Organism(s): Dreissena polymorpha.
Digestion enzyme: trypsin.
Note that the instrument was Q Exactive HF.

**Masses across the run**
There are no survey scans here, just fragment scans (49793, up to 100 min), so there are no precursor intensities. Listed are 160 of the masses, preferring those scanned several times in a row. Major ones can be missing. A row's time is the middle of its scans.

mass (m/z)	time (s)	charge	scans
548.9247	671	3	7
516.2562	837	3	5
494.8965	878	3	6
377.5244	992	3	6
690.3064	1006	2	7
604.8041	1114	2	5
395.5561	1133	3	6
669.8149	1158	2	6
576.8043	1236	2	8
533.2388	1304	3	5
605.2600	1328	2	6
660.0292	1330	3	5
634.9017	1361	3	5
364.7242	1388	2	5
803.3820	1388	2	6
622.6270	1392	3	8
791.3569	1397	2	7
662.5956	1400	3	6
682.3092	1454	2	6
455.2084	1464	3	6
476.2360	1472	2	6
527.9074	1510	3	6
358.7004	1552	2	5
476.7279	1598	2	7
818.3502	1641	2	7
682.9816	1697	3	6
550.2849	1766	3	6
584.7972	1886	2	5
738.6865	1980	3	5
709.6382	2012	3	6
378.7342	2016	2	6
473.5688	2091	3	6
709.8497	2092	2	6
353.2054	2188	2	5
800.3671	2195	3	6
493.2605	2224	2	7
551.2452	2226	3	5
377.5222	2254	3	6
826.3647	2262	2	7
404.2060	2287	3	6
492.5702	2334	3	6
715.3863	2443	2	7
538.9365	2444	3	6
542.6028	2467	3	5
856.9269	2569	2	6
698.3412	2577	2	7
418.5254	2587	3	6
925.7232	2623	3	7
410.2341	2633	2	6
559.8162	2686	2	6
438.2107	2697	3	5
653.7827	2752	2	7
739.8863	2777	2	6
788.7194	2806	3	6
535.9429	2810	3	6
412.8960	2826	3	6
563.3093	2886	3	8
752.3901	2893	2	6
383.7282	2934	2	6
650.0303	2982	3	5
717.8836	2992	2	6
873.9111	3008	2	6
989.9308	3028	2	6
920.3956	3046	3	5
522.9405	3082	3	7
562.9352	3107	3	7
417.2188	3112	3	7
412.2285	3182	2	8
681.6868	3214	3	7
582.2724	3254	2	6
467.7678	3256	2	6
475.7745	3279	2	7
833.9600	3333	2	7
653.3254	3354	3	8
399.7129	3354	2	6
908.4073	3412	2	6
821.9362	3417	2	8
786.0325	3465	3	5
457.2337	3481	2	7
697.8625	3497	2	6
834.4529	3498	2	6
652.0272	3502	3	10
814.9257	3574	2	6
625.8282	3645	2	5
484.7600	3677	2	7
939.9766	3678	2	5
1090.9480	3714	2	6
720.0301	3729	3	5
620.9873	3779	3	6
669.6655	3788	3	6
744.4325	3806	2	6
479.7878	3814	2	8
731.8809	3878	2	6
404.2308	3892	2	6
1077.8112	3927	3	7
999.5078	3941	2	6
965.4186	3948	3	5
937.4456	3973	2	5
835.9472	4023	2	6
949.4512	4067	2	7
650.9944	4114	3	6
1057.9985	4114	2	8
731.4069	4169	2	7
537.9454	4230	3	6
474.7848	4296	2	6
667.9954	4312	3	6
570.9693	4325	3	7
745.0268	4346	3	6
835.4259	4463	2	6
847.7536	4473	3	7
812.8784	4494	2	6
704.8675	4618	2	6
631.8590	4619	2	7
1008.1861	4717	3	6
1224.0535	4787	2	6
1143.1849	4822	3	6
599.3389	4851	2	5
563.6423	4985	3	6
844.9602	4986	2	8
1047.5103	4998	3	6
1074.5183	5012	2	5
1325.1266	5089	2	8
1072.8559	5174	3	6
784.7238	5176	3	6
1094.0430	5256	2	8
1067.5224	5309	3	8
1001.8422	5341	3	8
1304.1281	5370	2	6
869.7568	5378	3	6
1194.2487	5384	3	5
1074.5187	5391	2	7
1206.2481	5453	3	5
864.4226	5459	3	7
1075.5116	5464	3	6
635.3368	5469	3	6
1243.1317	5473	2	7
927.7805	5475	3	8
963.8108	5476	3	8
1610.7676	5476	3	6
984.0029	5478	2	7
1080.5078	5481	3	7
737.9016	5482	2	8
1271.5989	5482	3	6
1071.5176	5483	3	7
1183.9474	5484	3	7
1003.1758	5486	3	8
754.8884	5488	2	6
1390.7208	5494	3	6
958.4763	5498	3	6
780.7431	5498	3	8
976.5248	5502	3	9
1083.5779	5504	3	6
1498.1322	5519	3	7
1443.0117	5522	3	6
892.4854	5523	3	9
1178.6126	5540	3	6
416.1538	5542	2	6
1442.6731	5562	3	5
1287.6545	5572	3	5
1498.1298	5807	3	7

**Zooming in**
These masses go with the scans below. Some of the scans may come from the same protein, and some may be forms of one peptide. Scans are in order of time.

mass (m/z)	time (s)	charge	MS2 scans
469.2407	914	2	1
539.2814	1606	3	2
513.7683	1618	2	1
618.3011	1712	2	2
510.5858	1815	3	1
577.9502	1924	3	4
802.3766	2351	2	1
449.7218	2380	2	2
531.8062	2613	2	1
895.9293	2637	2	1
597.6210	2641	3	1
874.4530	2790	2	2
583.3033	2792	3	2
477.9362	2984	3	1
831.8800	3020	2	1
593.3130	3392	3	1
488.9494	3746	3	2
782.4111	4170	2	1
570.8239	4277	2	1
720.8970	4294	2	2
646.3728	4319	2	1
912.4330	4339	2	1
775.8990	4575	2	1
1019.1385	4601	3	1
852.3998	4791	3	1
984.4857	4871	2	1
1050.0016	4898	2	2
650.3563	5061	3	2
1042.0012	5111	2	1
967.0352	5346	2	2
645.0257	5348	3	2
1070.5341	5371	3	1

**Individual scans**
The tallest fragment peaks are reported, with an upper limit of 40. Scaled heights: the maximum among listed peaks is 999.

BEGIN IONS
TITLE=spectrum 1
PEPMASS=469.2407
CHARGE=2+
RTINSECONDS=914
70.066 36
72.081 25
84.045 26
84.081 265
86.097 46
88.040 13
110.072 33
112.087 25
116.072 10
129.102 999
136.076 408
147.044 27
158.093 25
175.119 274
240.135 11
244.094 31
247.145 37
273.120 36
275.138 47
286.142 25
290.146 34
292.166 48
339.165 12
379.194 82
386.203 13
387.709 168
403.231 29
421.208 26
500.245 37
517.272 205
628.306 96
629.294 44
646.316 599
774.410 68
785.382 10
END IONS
Ranked matches:
1. YKENLDR [99%]
Peak identities:
imm(E-H2O)	84.045
imm(K-NH3)	84.081
imm(L/I)	86.097
imm(D)	88.040
imm(R-NH3)	112.087
imm(Y)	136.076
y1-NH3	158.093
y1	175.119
internal EN	244.094
y2-NH3	273.120
b2-NH3	275.138
y2	290.146
b2	292.166
y6-NH3^2+	379.194
y3-NH3	386.203
y6^2+	387.709
y3	403.231
b3	421.208
y4-NH3	500.245
y4	517.272
y5-H2O	628.306
y5-NH3	629.294
y5	646.316
y6	774.410

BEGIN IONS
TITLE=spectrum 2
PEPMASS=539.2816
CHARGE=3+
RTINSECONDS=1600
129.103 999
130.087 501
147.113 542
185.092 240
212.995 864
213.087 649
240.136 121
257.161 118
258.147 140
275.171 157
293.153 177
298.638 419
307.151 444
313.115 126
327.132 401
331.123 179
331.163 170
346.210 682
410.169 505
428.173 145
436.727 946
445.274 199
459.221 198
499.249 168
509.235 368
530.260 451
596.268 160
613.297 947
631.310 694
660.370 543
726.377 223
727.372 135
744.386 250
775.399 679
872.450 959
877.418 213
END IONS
Ranked matches:
1. KSDQATLPDNTVAQK [99%]
Peak identities:
y1-H2O	129.103
y1-NH3	130.087
y1	147.113
internal PD-CO	185.092
internal PD	213.087
y2-H2O	257.161
y2-NH3	258.147
y2	275.171
b6-H2O^2+	307.151
internal SDQ-H2O	313.115
internal PDN	327.132
internal SDQ	331.123
b3	331.163
y3	346.210
y8^2+	436.727
y4	445.274
b4	459.221
b5	530.260
b6-H2O	613.297
b6	631.310
y6	660.370
b7-H2O	726.377
b7-NH3	727.372
b7	744.386
y7	775.399
y8	872.450

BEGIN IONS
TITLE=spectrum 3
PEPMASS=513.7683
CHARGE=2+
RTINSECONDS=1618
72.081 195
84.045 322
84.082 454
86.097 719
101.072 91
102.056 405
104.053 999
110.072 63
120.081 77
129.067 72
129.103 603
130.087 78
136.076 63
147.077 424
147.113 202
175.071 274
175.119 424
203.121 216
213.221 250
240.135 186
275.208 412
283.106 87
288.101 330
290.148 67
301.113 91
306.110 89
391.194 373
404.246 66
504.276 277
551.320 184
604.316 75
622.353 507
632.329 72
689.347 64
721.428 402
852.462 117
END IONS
Ranked matches:
1. SSMVAFEKK [99%]
Peak identities:
imm(V)	72.081
imm(E-H2O)	84.045
imm(K-NH3)	84.082
imm(E)	102.056
imm(M)	104.053
imm(F)	120.081
y1-H2O	129.103
y1-NH3	130.087
a2	147.077
y1	147.113
b2	175.071
y2	275.208
b3-H2O	288.101
b3	306.110
y3	404.246
y4	551.320
y5	622.353
y6	721.428
y7	852.462

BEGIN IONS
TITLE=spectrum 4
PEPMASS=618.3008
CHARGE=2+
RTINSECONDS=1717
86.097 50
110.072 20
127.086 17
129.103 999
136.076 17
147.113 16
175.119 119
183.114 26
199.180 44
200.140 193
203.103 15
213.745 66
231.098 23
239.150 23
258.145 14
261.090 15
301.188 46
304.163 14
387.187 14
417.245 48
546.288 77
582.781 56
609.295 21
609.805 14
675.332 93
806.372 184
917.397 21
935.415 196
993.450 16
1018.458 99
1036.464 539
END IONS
Ranked matches:
1. AKTEMEELER [99%]
Peak identities:
imm(L/I)	86.097
y1	175.119
b2-NH3	183.114
b2	200.140
internal TE-CO	203.103
internal TE	231.098
internal EM	261.090
b3	301.188
y2	304.163
y3	417.245
y4	546.288
y9^2+	582.781
parent-H2O^2+	609.295
y5	675.332
y6	806.372
y7-H2O	917.397
y7	935.415
y8-H2O	1018.458
y8	1036.464

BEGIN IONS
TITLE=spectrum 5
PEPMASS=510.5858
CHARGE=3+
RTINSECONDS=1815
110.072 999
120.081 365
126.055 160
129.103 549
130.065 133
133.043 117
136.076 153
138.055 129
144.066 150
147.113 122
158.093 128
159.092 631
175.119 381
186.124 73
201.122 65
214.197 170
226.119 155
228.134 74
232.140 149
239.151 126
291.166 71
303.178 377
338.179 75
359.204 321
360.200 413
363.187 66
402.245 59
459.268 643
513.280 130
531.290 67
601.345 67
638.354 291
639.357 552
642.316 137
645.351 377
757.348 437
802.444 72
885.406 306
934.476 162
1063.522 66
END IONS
Ranked matches:
1. VRQEEDQWVQGR [99%]
Peak identities:
y1-NH3	158.093
imm(W)	159.092
y1	175.119
internal VQ	228.134
y2	232.140
b2-NH3	239.151
y3	360.200
y4	459.268
b4	513.280
b5	642.316
y5	645.351
b6	757.348
b7	885.406

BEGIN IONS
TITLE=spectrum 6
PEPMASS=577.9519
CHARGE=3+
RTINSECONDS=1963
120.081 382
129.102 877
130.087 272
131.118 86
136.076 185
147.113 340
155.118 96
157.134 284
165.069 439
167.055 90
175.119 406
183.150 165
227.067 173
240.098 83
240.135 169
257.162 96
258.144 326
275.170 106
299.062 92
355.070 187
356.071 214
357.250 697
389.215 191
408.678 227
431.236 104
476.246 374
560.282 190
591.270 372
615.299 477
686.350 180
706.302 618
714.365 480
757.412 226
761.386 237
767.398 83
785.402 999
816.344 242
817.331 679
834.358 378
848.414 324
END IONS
Ranked matches:
1. KLEEDVAIQDDSNQK [99%]
Peak identities:
y1-H2O	129.102
y1-NH3	130.087
y1	147.113
y2-H2O	257.162
y2-NH3	258.144
y2	275.170
y3	389.215
y7-H2O^2+	408.678
y4	476.246
y5	591.270
b5	615.299
y6	706.302
b6	714.365
a7	757.412
b7-H2O	767.398
b7	785.402
y7-H2O	816.344
y7-NH3	817.331
y7	834.358

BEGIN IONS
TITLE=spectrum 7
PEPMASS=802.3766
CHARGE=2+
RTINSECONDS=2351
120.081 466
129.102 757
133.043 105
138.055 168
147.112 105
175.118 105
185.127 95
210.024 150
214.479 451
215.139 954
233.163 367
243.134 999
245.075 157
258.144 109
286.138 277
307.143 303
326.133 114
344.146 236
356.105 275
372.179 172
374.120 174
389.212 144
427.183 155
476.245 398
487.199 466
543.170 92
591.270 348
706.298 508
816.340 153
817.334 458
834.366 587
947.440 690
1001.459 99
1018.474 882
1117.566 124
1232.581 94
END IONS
Against scan 6, the neutral mass is about 128.10 Da lighter. Recurring here: that scan's y1, y3, y4, y5, y6 and y7. Shifted by that mass: that scan's b5 to 487.199 (b4 here).
Ranked matches:
1. LEEDVAIQDDSNQK [99%]
Peak identities:
y1-H2O	129.102
y1	147.112
internal AI	185.127
a2	215.139
b2	243.134
internal ED	245.075
y2-NH3	258.144
internal DVA	286.138
internal EDV-H2O	326.133
internal EDV	344.146
internal EED-H2O	356.105
b3	372.179
internal EED	374.120
y3	389.212
y4	476.245
b4	487.199
y5	591.270
y6	706.298
y7-H2O	816.340
y7-NH3	817.334
y7	834.366
y8	947.440
y9-NH3	1001.459
y9	1018.474
y11	1232.581

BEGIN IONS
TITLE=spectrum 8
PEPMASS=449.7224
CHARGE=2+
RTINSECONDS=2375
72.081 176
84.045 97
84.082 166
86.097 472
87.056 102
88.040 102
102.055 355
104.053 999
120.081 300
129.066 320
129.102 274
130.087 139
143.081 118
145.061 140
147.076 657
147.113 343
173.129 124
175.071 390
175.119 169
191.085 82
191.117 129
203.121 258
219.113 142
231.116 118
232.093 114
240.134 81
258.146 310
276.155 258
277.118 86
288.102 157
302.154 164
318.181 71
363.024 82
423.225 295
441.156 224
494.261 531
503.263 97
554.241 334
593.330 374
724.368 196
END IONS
Against scan 3, the neutral mass is about 128.09 Da lighter. The peaks in common include that scan's b2 and y1. Shifted by that mass: that scan's y3 to 276.155 (y2 here), y4 to 423.225 (y3 here), y5 to 494.261 (y4 here), y6 to 593.330 (y5 here), y7 to 724.368 (y6 here).
Ranked matches:
1. SSMVAFEK [99%]
Peak identities:
imm(V)	72.081
imm(E-H2O)	84.045
imm(K-NH3)	84.082
imm(E)	102.055
imm(M)	104.053
imm(F)	120.081
y1-H2O	129.102
y1-NH3	130.087
a2	147.076
y1	147.113
b2	175.071
internal AF-CO	191.117
internal MV-CO	203.121
internal AF	219.113
internal MV	231.116
y2-H2O	258.146
y2	276.155
internal FE	277.118
b3-H2O	288.102
internal MVA	302.154
internal VAF	318.181
y3	423.225
y4	494.261
y5	593.330
y6	724.368

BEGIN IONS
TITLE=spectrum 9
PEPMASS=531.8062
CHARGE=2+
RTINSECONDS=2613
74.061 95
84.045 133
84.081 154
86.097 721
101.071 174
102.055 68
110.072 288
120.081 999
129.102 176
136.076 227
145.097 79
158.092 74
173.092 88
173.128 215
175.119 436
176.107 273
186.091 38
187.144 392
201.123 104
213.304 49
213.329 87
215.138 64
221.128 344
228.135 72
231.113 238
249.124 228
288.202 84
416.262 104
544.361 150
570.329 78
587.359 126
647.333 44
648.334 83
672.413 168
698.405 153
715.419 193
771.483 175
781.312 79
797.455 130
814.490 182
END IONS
Ranked matches:
1. FTVQK(+43.01)QLR [90%]
Peak identities:
imm(T)	74.061
imm(Q-NH3)	84.045
imm(L/I)	86.097
imm(Q)	101.071
imm(F)	120.081
y1-NH3	158.092
internal TV-CO	173.128
y1	175.119
internal TV	201.123
a2	221.128
internal VQ	228.135
b2-H2O	231.113
b2	249.124
y2	288.202
y3	416.262
y4	587.359
y5	715.419
y6-NH3	797.455
y6	814.490

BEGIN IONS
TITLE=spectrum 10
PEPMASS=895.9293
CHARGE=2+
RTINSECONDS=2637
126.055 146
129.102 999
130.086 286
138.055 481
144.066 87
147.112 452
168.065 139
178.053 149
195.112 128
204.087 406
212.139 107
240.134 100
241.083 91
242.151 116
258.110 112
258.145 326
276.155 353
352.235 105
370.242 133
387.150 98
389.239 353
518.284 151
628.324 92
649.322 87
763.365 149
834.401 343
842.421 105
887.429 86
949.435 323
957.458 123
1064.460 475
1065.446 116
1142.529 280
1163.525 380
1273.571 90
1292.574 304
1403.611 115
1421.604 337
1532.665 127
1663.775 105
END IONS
Ranked matches:
1. KLQEEVDDANMELEK [99%]
Peak identities:
y1-H2O	129.102
y1-NH3	130.086
y1	147.112
internal LQ	242.151
internal QE	258.110
y2-H2O	258.145
y2	276.155
b3-H2O	352.235
b3	370.242
internal QEE	387.150
y3	389.239
y4	518.284
b5	628.324
y5	649.322
y6	763.365
y7	834.401
b7	842.421
parent-NH3^2+	887.429
y8	949.435
b8	957.458
y9	1064.460
b10	1142.529
y10	1163.525
b11	1273.571
y11	1292.574
y12-H2O	1403.611
y12	1421.604
y13-NH3	1532.665

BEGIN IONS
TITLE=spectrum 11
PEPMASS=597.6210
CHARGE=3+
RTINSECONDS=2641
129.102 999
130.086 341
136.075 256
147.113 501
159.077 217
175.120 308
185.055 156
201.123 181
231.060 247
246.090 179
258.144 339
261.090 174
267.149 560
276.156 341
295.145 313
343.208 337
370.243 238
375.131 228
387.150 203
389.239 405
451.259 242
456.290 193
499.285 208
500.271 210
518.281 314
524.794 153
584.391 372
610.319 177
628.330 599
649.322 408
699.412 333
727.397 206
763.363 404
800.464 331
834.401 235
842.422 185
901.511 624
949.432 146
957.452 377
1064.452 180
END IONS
The same neutral mass as scan 10, in a different charge state and at about the same time. Recurring here: that scan's y2, y3, y4, y5, y6, y7, y8 and y9.
Ranked matches:
1. KLQEEVDDANMELEK [99%]
Peak identities:
y1-H2O	129.102
y1-NH3	130.086
y1	147.113
internal DD	231.060
internal NM	246.090
y2-H2O	258.144
internal ME	261.090
y2	276.156
b3	370.243
internal NME	375.131
internal QEE	387.150
y3	389.239
b4	499.285
y4-H2O	500.271
y4	518.281
b5-H2O	610.319
b5	628.330
y5	649.322
b6	727.397
y6	763.363
y7	834.401
b7	842.422
y8	949.432
b8	957.452
y9	1064.452
Further peaks fit a co-eluting peptide: FFTTDKLPAR/2 at m/z 598.33, with y1 175.120, b2 295.145, y3 343.208, y4 456.290, y5 584.391, y6 699.412, y7 800.464, y8 901.511

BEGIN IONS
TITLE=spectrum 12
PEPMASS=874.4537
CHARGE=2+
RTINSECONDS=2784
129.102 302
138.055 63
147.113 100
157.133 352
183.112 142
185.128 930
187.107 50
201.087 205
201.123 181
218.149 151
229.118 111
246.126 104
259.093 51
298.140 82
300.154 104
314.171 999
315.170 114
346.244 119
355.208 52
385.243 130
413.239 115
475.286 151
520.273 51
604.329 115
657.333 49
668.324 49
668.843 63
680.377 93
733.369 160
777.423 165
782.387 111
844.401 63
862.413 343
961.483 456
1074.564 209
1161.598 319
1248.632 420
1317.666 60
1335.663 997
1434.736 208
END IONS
Ranked matches:
1. LAEVSSSLVEEEEKAK [99%]
Peak identities:
y1-H2O	129.102
y1	147.113
a2	157.133
b2	185.128
internal VS	187.107
internal AE	201.087
y2-NH3	201.123
y2	218.149
internal EV	229.118
internal EE	259.093
internal AEV	300.154
b3	314.171
y3	346.244
a4	385.243
b4	413.239
y4	475.286
y5	604.329
y6	733.369
y14^2+	782.387
y7-H2O	844.401
y7	862.413
y8	961.483
y9	1074.564
y10	1161.598
y11	1248.632
y12-H2O	1317.666
y12	1335.663
y13	1434.736

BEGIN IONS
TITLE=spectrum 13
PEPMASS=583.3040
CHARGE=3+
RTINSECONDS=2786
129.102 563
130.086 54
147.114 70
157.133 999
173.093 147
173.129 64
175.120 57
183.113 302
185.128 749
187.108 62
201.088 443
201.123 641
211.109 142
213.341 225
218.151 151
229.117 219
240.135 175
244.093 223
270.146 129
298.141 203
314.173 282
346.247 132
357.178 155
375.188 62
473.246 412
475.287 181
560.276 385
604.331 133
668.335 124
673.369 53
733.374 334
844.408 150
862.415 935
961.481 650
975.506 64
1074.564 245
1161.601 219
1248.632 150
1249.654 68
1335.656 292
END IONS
The same neutral mass as scan 12, at another charge and at about the same time. Shared peaks include that scan's y5, y6, y7, y8, y9, y10, y11 and y12.
Ranked matches:
1. LAEVSSSLVEEEEKAK [99%]
Peak identities:
y1-H2O	129.102
y1-NH3	130.086
y1	147.114
a2	157.133
internal AE-CO	173.093
b2	185.128
internal VS	187.108
internal AE	201.088
y2-NH3	201.123
internal EV-H2O	211.109
y2	218.151
internal EV	229.117
b3	314.173
y3	346.247
internal SSSL	375.188
y4	475.287
y5	604.331
y12^2+	668.335
y6	733.374
y7-H2O	844.408
y7	862.415
y8	961.481
y9	1074.564
y10	1161.601
y11	1248.632
y12	1335.656

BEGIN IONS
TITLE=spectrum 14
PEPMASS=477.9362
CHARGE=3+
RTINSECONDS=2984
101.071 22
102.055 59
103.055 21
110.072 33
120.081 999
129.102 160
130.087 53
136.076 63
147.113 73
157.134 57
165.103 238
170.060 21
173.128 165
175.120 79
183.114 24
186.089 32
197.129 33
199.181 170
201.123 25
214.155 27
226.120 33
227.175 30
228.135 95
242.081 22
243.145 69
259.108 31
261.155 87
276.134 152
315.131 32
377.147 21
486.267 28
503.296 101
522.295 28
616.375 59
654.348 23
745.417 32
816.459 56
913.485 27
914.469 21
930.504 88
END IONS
Ranked matches:
1. FQLLNAEINKNK [99%]
Peak identities:
imm(Q)	101.071
imm(E)	102.055
imm(F)	120.081
y1-H2O	129.102
y1-NH3	130.087
y1	147.113
internal NA	186.089
internal LL-CO	199.181
internal LL	227.175
internal LN	228.135
y2-H2O	243.145
b2-NH3	259.108
y2	261.155
b2	276.134
internal NAE	315.131
y4-NH3	486.267
y4	503.296
y9^2+	522.295
y5	616.375
y6	745.417
y7	816.459
y8-NH3	913.485
y8	930.504

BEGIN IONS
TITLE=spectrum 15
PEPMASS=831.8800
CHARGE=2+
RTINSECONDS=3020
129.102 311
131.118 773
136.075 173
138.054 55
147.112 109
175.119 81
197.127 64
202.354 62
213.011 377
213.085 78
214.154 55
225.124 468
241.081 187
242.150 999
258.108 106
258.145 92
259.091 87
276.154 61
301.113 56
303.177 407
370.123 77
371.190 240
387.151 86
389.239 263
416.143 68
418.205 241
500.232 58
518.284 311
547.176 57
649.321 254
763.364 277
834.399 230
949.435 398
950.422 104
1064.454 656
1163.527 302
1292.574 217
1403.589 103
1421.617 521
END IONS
Compared with scan 11, the neutral mass is about 128.10 Da lighter. Shared peaks include scan 11's y2, y3, y4, y5, y6, y7, y8 and y9. Shifted by that mass: that scan's b3 to 242.150 (b2 here), b4 to 371.190 (b3 here), b5 to 500.232 (b4 here).
Ranked matches:
1. LQEEVDDANMELEK [99%]
Peak identities:
y1-H2O	129.102
y1	147.112
a2	214.154
b2-NH3	225.124
internal EE-H2O	241.081
b2	242.150
internal QE	258.108
y2-H2O	258.145
internal EE	259.091
y2	276.154
internal DAN	301.113
b3	371.190
internal QEE	387.151
y3	389.239
internal DDAN	416.143
b4	500.232
y4	518.284
y5	649.321
y6	763.364
y7	834.399
y8	949.435
y9	1064.454
y10	1163.527
y11	1292.574
y12-H2O	1403.589
y12	1421.617

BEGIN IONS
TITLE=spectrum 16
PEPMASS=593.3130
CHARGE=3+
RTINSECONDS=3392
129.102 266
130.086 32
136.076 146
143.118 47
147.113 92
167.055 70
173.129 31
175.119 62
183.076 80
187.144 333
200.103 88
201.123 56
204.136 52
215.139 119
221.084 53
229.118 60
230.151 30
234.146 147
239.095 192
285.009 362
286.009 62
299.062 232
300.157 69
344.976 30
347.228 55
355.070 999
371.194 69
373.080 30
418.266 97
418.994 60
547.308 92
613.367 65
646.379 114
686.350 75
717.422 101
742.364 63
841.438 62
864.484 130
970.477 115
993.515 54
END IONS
Ranked matches:
1. AQTKEQVEFAVEAISK [90%]
Peak identities:
y1-H2O	129.102
y1-NH3	130.086
y1	147.113
b2-NH3	183.076
b2	200.103
y4-NH3^2+	201.123
y2	234.146
internal AVE	300.157
y3	347.228
internal AVEA	371.194
y4	418.266
y5	547.308
y6	646.379
b6	686.350
y7	717.422
y8	864.484
y9	993.515

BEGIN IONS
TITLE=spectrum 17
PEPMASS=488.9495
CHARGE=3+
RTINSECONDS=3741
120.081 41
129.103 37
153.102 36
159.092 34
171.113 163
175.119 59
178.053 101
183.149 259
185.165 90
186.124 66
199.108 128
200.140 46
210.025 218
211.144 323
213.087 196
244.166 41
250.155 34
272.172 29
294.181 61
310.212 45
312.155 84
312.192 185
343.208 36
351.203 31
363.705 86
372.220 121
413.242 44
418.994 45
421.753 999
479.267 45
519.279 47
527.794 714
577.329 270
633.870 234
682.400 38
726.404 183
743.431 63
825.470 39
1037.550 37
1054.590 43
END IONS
Ranked matches:
1. TPLVPDVPFRAPR [99%]
Peak identities:
imm(F)	120.081
a2	171.113
y1	175.119
internal PL-CO	183.149
b2	199.108
internal PL	211.144
internal PD	213.087
y2	272.172
b3-H2O	294.181
internal PLV	310.212
internal VPD	312.155
b3	312.192
y3	343.208
y6-NH3^2+	363.705
y6^2+	372.220
y7-NH3^2+	413.242
y7^2+	421.753
y8^2+	479.267
y9-NH3^2+	519.279
y9^2+	527.794
y10^2+	577.329
y11^2+	633.870
y12^2+	682.400
y6-NH3	726.404
y6	743.431
y7-NH3	825.470
y9-NH3	1037.550

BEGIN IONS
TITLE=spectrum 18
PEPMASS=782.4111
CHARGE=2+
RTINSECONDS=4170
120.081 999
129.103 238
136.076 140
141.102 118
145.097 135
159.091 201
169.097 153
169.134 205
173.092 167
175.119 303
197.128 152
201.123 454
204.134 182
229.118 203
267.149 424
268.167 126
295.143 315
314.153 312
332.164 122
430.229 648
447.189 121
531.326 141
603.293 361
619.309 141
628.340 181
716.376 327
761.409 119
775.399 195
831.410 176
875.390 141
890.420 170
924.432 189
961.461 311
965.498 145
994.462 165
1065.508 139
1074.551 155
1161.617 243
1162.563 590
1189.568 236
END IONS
Ranked matches:
1. ISMAPVSSTFIPEGK [90%]
Peak identities:
imm(F)	120.081
y1-H2O	129.103
b2	201.123
y2	204.134
internal APV	268.167
b3-H2O	314.153
b3	332.164
y4	430.229
internal PVSSTF	619.309
y9	965.498
y11	1161.617

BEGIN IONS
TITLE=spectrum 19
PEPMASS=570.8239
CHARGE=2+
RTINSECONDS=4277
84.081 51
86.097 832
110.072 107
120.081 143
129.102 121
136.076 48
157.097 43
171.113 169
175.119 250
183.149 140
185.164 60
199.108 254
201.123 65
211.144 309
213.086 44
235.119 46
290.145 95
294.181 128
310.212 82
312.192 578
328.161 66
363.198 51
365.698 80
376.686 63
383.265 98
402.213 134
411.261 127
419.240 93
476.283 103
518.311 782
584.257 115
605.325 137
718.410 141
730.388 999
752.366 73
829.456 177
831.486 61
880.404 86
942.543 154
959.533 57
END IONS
Compared with scan 17, the neutral mass is about 324.19 Da lighter. Recurring here: that scan's b2, b3 and y1. Moved by the same mass, divided by the ion's charge: that scan's y6 to 419.240 (y3 here), y9^2+ to 365.698 (y6^2+ here).
Ranked matches:
1. TPLVPDVPFR [99%]
Peak identities:
imm(L/I)	86.097
imm(F)	120.081
a2	171.113
y1	175.119
internal PL-CO	183.149
b2	199.108
internal PL	211.144
internal PD	213.086
b3-H2O	294.181
internal PLV	310.212
b3	312.192
y6^2+	365.698
a4	383.265
y3-NH3	402.213
b4	411.261
y3	419.240
y4	518.311
b6-H2O	605.325
y6	730.388
y7	829.456
y8	942.543

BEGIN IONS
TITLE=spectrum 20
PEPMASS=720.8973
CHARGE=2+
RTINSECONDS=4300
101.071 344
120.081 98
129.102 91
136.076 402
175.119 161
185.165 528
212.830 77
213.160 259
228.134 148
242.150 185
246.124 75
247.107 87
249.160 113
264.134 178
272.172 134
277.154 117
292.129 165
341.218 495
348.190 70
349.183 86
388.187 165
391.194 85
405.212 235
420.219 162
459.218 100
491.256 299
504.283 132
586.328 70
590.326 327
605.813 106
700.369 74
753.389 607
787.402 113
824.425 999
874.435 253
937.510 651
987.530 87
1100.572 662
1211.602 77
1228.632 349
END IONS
Ranked matches:
1. VIQYLAYVAASSR [99%]
Peak identities:
imm(Q)	101.071
imm(Y)	136.076
y1	175.119
a2	185.165
b2	213.160
internal IQ	242.150
internal YL-CO	249.160
internal QY-CO	264.134
internal YL	277.154
internal QY	292.129
b3	341.218
internal YLA	348.190
y3	349.183
internal IQY	405.212
y4	420.219
y5	491.256
b4	504.283
y6	590.326
y11-H2O^2+	605.813
y7	753.389
y8	824.425
y9	937.510
y10	1100.572
y11-NH3	1211.602
y11	1228.632
Further peaks fit a co-eluting peptide: VQYIC(+57.02)MSGYAISSNSLNPR/3 at m/z 720.68, with b2 228.134, y2 272.172, y5 586.328, y6 700.369, y7 787.402, y8 874.435

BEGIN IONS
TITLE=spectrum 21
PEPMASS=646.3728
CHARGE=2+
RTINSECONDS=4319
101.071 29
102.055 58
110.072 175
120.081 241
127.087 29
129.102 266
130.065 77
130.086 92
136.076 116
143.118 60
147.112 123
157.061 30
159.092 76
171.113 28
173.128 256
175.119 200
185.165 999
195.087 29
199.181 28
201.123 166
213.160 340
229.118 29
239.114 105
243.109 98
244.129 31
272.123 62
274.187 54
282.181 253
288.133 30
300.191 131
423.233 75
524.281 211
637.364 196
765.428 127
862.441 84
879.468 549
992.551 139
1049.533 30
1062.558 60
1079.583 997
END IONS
Ranked matches:
1. VISINQLTFTR [99%]
Peak identities:
imm(Q)	101.071
imm(F)	120.081
internal IS-CO	173.128
y1	175.119
a2	185.165
internal IS	201.123
b2	213.160
internal NQ	243.109
b3-H2O	282.181
b3	300.191
y3	423.233
y4	524.281
y5	637.364
y6	765.428
y7-NH3	862.441
y7	879.468
y8	992.551
y9-NH3	1062.558
y9	1079.583

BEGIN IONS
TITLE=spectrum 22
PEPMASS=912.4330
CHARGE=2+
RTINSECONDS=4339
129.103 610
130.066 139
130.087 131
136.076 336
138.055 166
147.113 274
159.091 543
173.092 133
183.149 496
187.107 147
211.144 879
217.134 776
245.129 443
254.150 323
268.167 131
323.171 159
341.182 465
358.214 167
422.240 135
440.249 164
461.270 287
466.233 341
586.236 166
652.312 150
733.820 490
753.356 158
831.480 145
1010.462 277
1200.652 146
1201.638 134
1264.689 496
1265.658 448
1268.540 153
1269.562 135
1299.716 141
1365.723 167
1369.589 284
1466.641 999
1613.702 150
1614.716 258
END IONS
Ranked matches:
1. IPFPSE(+14.02)EEQTWSTMK [35%]
2. IPFPSEE(+14.02)EQTWSTMK [35%]
Same sequence; the site is what is uncertain.
Peak identities, taking the likeliest candidate:
y1-H2O	129.103
y1-NH3	130.087
y1	147.113
imm(W)	159.091
a2	183.149
b2	211.144
internal PF-CO	217.134
internal PF	245.129
b3	358.214
y4	466.233
internal PSE(+14.02)EE	586.236
y5	652.312
y12^2+	733.820
y6	753.356
y8	1010.462
y11	1369.589
y12	1466.641
y13	1613.702
y13 M+1	1614.716

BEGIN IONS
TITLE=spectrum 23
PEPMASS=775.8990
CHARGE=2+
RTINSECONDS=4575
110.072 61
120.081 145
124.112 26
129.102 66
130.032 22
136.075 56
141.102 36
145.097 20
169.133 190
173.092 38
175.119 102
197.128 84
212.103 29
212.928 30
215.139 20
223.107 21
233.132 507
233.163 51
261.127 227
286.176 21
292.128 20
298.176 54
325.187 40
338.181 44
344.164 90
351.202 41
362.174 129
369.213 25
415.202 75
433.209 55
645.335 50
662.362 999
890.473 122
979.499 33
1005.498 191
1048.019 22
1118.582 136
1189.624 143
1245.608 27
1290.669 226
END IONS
Ranked matches:
1. M(+15.99)ITALDLDPNLYR [99%]
Peak identities:
imm(Y)	136.075
internal TA-CO	145.097
internal TA	173.092
y1	175.119
b2-CH4SO	197.128
internal PN	212.103
internal IT	215.139
a2	233.132
b2	261.127
internal ITA	286.176
b3-CH4SO	298.176
internal PNL	325.187
y2	338.181
b3-H2O	344.164
b3	362.174
b4-CH4SO	369.213
b4-H2O	415.202
b4	433.209
y5-NH3	645.335
y5	662.362
y7	890.473
y8	1005.498
y9	1118.582
y10	1189.624
y11	1290.669

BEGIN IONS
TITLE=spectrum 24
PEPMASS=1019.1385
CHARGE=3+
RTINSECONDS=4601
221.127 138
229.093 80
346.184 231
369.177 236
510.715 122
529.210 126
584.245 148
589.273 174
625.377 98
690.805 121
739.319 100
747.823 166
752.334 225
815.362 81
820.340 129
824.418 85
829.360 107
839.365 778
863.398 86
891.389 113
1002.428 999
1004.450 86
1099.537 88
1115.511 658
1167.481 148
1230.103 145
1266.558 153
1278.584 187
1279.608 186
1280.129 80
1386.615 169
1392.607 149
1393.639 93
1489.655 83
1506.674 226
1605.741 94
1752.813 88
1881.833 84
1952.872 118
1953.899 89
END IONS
Ranked matches:
1. GLLPGVDC(+57.02)PGHAEFVNNYLYSYNEGGGR [99%]
Peak identities:
internal NN	229.093
y4	346.184
internal PGVD	369.177
internal PGVDC(+57.02)	529.210
y6	589.273
y7	752.334
y8	839.365
y9	1002.428
y10	1115.511
y11	1278.584
y25^2+	1386.615
y12	1392.607
y13-NH3	1489.655
y13	1506.674
y14	1605.741
y15	1752.813
y16	1881.833
y17	1952.872

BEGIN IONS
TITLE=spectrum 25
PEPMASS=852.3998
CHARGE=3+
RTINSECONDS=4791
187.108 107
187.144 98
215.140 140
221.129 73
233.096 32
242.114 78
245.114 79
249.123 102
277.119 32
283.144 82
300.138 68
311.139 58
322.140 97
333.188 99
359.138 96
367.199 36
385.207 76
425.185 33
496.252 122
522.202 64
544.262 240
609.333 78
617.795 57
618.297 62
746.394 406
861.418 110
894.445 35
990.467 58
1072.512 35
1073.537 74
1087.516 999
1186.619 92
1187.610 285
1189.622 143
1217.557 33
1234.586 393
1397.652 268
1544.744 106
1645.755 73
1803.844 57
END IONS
Ranked matches:
1. VSMTGYLGTTFYFPEDHLYGTR [99%]
Peak identities:
b2	187.108
internal TF-CO	221.129
internal MT	233.096
internal TF	249.123
internal FY-CO	283.144
b3-H2O	300.138
internal FY	311.139
internal TGY	322.140
y3	333.188
y4	496.252
y9^2+	544.262
y5	609.333
y10^2+	617.795
y10^2+ M+1	618.297
y6	746.394
y7	861.418
y8	990.467
y9	1087.516
y10-NH3	1217.557
y10	1234.586
y11	1397.652
y13	1645.755
y15	1803.844

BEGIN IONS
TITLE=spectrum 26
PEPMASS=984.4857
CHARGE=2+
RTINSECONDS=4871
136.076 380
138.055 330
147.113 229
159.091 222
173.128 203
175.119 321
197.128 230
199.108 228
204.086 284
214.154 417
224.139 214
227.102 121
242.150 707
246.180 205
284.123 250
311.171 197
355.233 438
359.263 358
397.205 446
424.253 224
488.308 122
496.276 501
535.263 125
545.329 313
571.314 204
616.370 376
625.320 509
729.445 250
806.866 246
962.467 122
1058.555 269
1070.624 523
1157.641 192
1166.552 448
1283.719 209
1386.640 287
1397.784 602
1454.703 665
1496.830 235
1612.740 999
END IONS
Ranked matches:
1. QLLPEGYGFENAISWSR picked at isotope +1 [90%]
Peak identities:
imm(Y)	136.076
imm(W)	159.091
y1	175.119
a2	214.154
b2-H2O	224.139
b2	242.150
internal PEG	284.123
b3	355.233
internal LPEG	397.205
y4	535.263
y14^2+	806.866
y8	962.467
y10	1166.552
y12	1386.640
y14	1612.740

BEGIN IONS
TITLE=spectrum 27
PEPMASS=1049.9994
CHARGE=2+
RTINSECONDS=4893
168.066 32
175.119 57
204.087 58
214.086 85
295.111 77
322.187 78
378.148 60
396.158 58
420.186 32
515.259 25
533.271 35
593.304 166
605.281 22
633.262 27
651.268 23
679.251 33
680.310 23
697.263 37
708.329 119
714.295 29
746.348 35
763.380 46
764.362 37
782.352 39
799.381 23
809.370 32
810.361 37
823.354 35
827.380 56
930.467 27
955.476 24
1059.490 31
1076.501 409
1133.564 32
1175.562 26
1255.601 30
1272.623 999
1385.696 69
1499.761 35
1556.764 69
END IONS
Ranked matches:
1. FM(+15.99)TFGNIPVPGVDDAAEFR [99%]
Peak identities:
y1	175.119
b2	295.111
y2	322.187
b3-H2O	378.148
b3	396.158
internal TFGN	420.186
y5	593.304
b6-NH3	697.263
y6	708.329
b6	714.295
b7-CH4SO	763.380
a7	799.381
b7-H2O	809.370
b7-NH3	810.361
y7	823.354
b7	827.380
y10-NH3	1059.490
y10	1076.501
y11	1175.562
y12-NH3	1255.601
y12	1272.623
y13	1385.696
y14	1499.761
y15	1556.764

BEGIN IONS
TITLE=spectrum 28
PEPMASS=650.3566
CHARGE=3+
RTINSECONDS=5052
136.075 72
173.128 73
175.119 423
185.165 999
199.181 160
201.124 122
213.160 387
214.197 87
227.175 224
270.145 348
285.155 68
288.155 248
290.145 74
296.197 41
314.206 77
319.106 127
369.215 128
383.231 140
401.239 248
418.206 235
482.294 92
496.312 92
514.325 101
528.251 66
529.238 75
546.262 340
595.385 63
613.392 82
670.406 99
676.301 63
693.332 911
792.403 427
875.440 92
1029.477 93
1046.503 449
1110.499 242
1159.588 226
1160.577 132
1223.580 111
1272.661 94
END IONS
Ranked matches:
1. VISSILLLGNM(+15.99)VFQQDR [99%]
Peak identities:
internal IS-CO	173.128
y1	175.119
a2	185.165
internal IL-CO	199.181
internal IS	201.124
b2	213.160
internal IL	227.175
internal ISS-H2O	270.145
internal LGN	285.155
internal ISS	288.155
y2	290.145
internal SIL-H2O	296.197
internal SIL	314.206
internal GNM(+15.99)	319.106
b4-H2O	369.215
internal ISSI	401.239
y3	418.206
b5-H2O	482.294
y4-H2O	528.251
y4-NH3	529.238
y4	546.262
b6-H2O	595.385
b6	613.392
y5-NH3	676.301
y5	693.332
y6	792.403
y7-CH4SO	875.440
y9-CH4SO	1046.503
y9	1110.499
y10-CH4SO	1159.588
y10	1223.580
y11-CH4SO	1272.661

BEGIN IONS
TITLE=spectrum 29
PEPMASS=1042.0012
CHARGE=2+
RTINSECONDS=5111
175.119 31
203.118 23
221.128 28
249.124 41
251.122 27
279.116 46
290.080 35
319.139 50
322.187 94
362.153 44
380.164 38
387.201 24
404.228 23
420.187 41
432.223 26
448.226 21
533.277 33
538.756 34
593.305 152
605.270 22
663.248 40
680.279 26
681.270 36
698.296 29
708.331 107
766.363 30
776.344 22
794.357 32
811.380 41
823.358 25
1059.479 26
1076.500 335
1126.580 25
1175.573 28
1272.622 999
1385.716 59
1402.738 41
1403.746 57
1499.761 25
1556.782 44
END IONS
Against scan 27, the neutral mass is about 16.00 Da lighter. The peaks in common include that scan's y6, y7, y10, y11, y12, y13, y14 and y15. Shifted by that mass: scan 27's b2 to 279.116, b3 to 380.164, b6 to 698.296, b7 to 811.380.
Ranked matches:
1. FMTFGNIPVPGVDDAAEFR [99%]
Peak identities:
y1	175.119
internal TF-CO	221.128
internal TF	249.124
a2	251.122
b2	279.116
internal FGN	319.139
y2	322.187
b3-H2O	362.153
b3	380.164
internal TFGN	420.187
internal FGNI	432.223
y10^2+	538.756
y5	593.305
b6-H2O	680.279
b6-NH3	681.270
b6	698.296
y6	708.331
b7-NH3	794.357
b7	811.380
y7	823.358
y10-NH3	1059.479
y10	1076.500
y11	1175.573
y12	1272.622
y13	1385.716
y14	1499.761
y15	1556.782

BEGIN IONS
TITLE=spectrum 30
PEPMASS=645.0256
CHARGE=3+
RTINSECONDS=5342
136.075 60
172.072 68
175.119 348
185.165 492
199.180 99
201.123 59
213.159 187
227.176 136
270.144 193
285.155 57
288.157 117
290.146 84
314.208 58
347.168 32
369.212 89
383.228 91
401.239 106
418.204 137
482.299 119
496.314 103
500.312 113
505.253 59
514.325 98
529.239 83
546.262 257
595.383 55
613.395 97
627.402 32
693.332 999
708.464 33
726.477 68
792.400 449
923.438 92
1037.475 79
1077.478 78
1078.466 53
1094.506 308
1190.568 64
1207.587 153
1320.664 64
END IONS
Compared with scan 28, this peptide measures about 15.99 Da lighter. The peaks in common include that scan's b2, b6, y1, y2, y3, y4, y5 and y6. Moved by the same mass: scan 28's y9 to 1094.506, y10 to 1207.587.
Ranked matches:
1. VISSILLLGNMVFQQDR [99%]
Peak identities:
internal GN	172.072
y1	175.119
a2	185.165
internal IL-CO	199.180
internal IS	201.123
b2	213.159
internal IL	227.176
internal ISS-H2O	270.144
internal LGN	285.155
internal ISS	288.157
y2	290.146
internal SIL	314.208
y5^2+	347.168
b4-H2O	369.212
internal ISSI	401.239
y3	418.204
b5-H2O	482.299
b5	500.312
y4-NH3	529.239
y4	546.262
b6-H2O	595.383
b6	613.395
y5	693.332
b7-H2O	708.464
b7	726.477
y6	792.400
y7	923.438
y8	1037.475
y9-NH3	1077.478
y9	1094.506
y10-NH3	1190.568
y10	1207.587
y11	1320.664

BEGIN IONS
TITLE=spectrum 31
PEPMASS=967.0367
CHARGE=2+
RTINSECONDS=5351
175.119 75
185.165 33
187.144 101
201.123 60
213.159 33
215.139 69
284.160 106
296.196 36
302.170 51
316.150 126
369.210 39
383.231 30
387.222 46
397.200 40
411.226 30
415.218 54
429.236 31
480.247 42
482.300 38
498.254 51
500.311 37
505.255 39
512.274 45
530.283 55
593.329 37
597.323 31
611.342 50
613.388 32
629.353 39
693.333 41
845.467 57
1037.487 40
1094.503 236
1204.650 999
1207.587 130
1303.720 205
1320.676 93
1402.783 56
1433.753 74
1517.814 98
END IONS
The same neutral mass as scan 30, at another charge and at about the same time. Shared peaks include that scan's b5, b6, y1, y5, y8, y9, y10 and y11.
Ranked matches:
1. VISSILLLGNMVFQQDR [99%]
Peak identities:
y1	175.119
a2	185.165
b2	213.159
b4-H2O	369.210
b4	387.222
b5-H2O	482.300
b5	500.311
b6	613.388
y5	693.333
y8	1037.487
y9	1094.503
y10	1207.587
y11	1320.676
y12	1433.753
Further peaks fit a co-eluting peptide: TLSIDVVPYVNLIGC(+57.02)LR/2 at m/z 966.53, with b2 215.139, b3 302.170, y4 505.255, b5 530.283, b6 629.353, y7 845.467, y10 1204.650, y11 1303.720, y12 1402.783, y13 1517.814

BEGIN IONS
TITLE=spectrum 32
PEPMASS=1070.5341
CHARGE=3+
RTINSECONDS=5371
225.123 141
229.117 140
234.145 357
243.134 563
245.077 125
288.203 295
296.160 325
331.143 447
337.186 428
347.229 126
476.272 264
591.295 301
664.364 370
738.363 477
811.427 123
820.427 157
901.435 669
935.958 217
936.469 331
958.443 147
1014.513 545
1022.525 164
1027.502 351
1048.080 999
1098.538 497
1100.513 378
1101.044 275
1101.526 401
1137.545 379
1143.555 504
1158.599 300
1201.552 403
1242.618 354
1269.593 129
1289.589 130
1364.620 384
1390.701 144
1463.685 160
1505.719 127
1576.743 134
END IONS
Ranked matches:
1. KDLNEELEALKTELEDSLDTTAAFQDLR picked at isotope +2 [45%]
2. KDLN(+0.98)EELEALKTELEDSLDTTAAFQDLR picked at isotope +1 [15%]
The 1 Da shift has two readings: isotope or deamidation.
Peak identities, taking the likeliest candidate:
y2	288.203
y7	820.427
b16^2+	935.958
y9	1022.525
b18-NH3^2+	1027.502
y10	1137.545

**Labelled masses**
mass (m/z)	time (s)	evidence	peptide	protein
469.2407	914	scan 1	YKENLDR	Myosin motor domain-containing protein (A0A9D4RDQ0)
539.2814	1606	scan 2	KSDQATLPDNTVAQK	Myosin motor domain-containing protein (A0A9D4RDQ0)
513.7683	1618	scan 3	SSMVAFEKK	Myosin motor domain-containing protein (A0A9D4RDQ0)
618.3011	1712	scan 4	AKTEMEELER	Myosin motor domain-containing protein (A0A9D4RDQ0)
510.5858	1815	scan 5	VRQEEDQWVQGR	Amine oxidase (A0A9D4QP63)
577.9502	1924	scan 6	KLEEDVAIQDDSNQK	Myosin motor domain-containing protein (A0A9D4RDQ0)
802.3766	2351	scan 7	LEEDVAIQDDSNQK	Myosin motor domain-containing protein (A0A9D4RDQ0)
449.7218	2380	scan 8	SSMVAFEK	Myosin motor domain-containing protein (A0A9D4RDQ0)
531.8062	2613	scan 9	FTVQK(+43.01)QLR	Myosin motor domain-containing protein (A0A9D4RDQ0)
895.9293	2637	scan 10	KLQEEVDDANMELEK	Myosin motor domain-containing protein (A0A9D4RDQ0)
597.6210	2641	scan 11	KLQEEVDDANMELEK	Myosin motor domain-containing protein (A0A9D4RDQ0)
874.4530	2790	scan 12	LAEVSSSLVEEEEKAK	Myosin motor domain-containing protein (A0A9D4RDQ0)
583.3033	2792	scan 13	LAEVSSSLVEEEEKAK	Myosin motor domain-containing protein (A0A9D4RDQ0)
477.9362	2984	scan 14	FQLLNAEINKNK	C-type lectin domain-containing protein (A0A9D4LHW8)
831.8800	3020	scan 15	LQEEVDDANMELEK	Myosin motor domain-containing protein (A0A9D4RDQ0)
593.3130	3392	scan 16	AQTKEQVEFAVEAISK	Myosin motor domain-containing protein (A0A9D4RDQ0)
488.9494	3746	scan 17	TPLVPDVPFRAPR	Amine oxidase (A0A9D4QP63)
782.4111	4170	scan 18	ISMAPVSSTFIPEGK	Amine oxidase (A0A9D4QP63)
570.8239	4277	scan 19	TPLVPDVPFR	Amine oxidase (A0A9D4QP63)
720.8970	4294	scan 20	VIQYLAYVAASSR	Myosin motor domain-containing protein (A0A9D4RDQ0)
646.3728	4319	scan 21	VISINQLTFTR	C-type lectin domain-containing protein (A0A9D4LHW8)
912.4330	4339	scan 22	IPFPSE(+14.02)EEQTWSTMK (only a guess)	Amine oxidase (A0A9D4QP63), if the peptide is right
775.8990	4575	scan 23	M(+15.99)ITALDLDPNLYR	Myosin motor domain-containing protein (A0A9D4RDQ0)
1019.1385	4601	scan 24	GLLPGVDC(+57.02)PGHAEFVNNYLYSYNEGGGR	Amine oxidase (A0A9D4QP63)
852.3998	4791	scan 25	VSMTGYLGTTFYFPEDHLYGTR	Amine oxidase (A0A9D4QP63)
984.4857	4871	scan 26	QLLPEGYGFENAISWSR picked at isotope +1	Amine oxidase (A0A9D4QP63)
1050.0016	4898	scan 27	FM(+15.99)TFGNIPVPGVDDAAEFR	Myosin motor domain-containing protein (A0A9D4RDQ0)
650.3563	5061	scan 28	VISSILLLGNM(+15.99)VFQQDR	Myosin motor domain-containing protein (A0A9D4RDQ0)
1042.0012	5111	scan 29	FMTFGNIPVPGVDDAAEFR	Myosin motor domain-containing protein (A0A9D4RDQ0)
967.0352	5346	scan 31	VISSILLLGNMVFQQDR	Myosin motor domain-containing protein (A0A9D4RDQ0)
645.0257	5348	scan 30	VISSILLLGNMVFQQDR	Myosin motor domain-containing protein (A0A9D4RDQ0)
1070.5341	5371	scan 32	KDLNEELEALKTELEDSLDTTAAFQDLR picked at isotope +2 (only a guess)	Myosin motor domain-containing protein (A0A9D4RDQ0), if the peptide is right

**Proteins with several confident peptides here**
- Scans 1, 2, 3, 4, 6, 7, 8, 9, 10, 11, 12, 13, 15, 16, 20, 23, 27, 28, 29, 30 and 31: 16 peptides of Myosin motor domain-containing protein (DPMN_026642, A0A9D4RDQ0). These scans cover residues 76-88, 210-228, 250-281, 312-327, 643-655, 757-773, 875-889, 901-916, 1000-1007, 1317-1331 and 1334-1342 of its 1856 residues. Scan 32 may belong here too.
- Scans 5, 17, 18, 19, 24, 25 and 26: 7 peptides of Amine oxidase (DPMN_110670, A0A9D4QP63). These scans cover residues 261-275, 359-371, 454-481, 548-569, 605-616 and 673-689 of its 831 residues. Scan 22 may belong here too.
- Scans 14 and 21: 2 peptides of C-type lectin domain-containing protein (DPMN_100978, A0A9D4LHW8). These scans cover residues 139-150 and 206-216 of its 340 residues.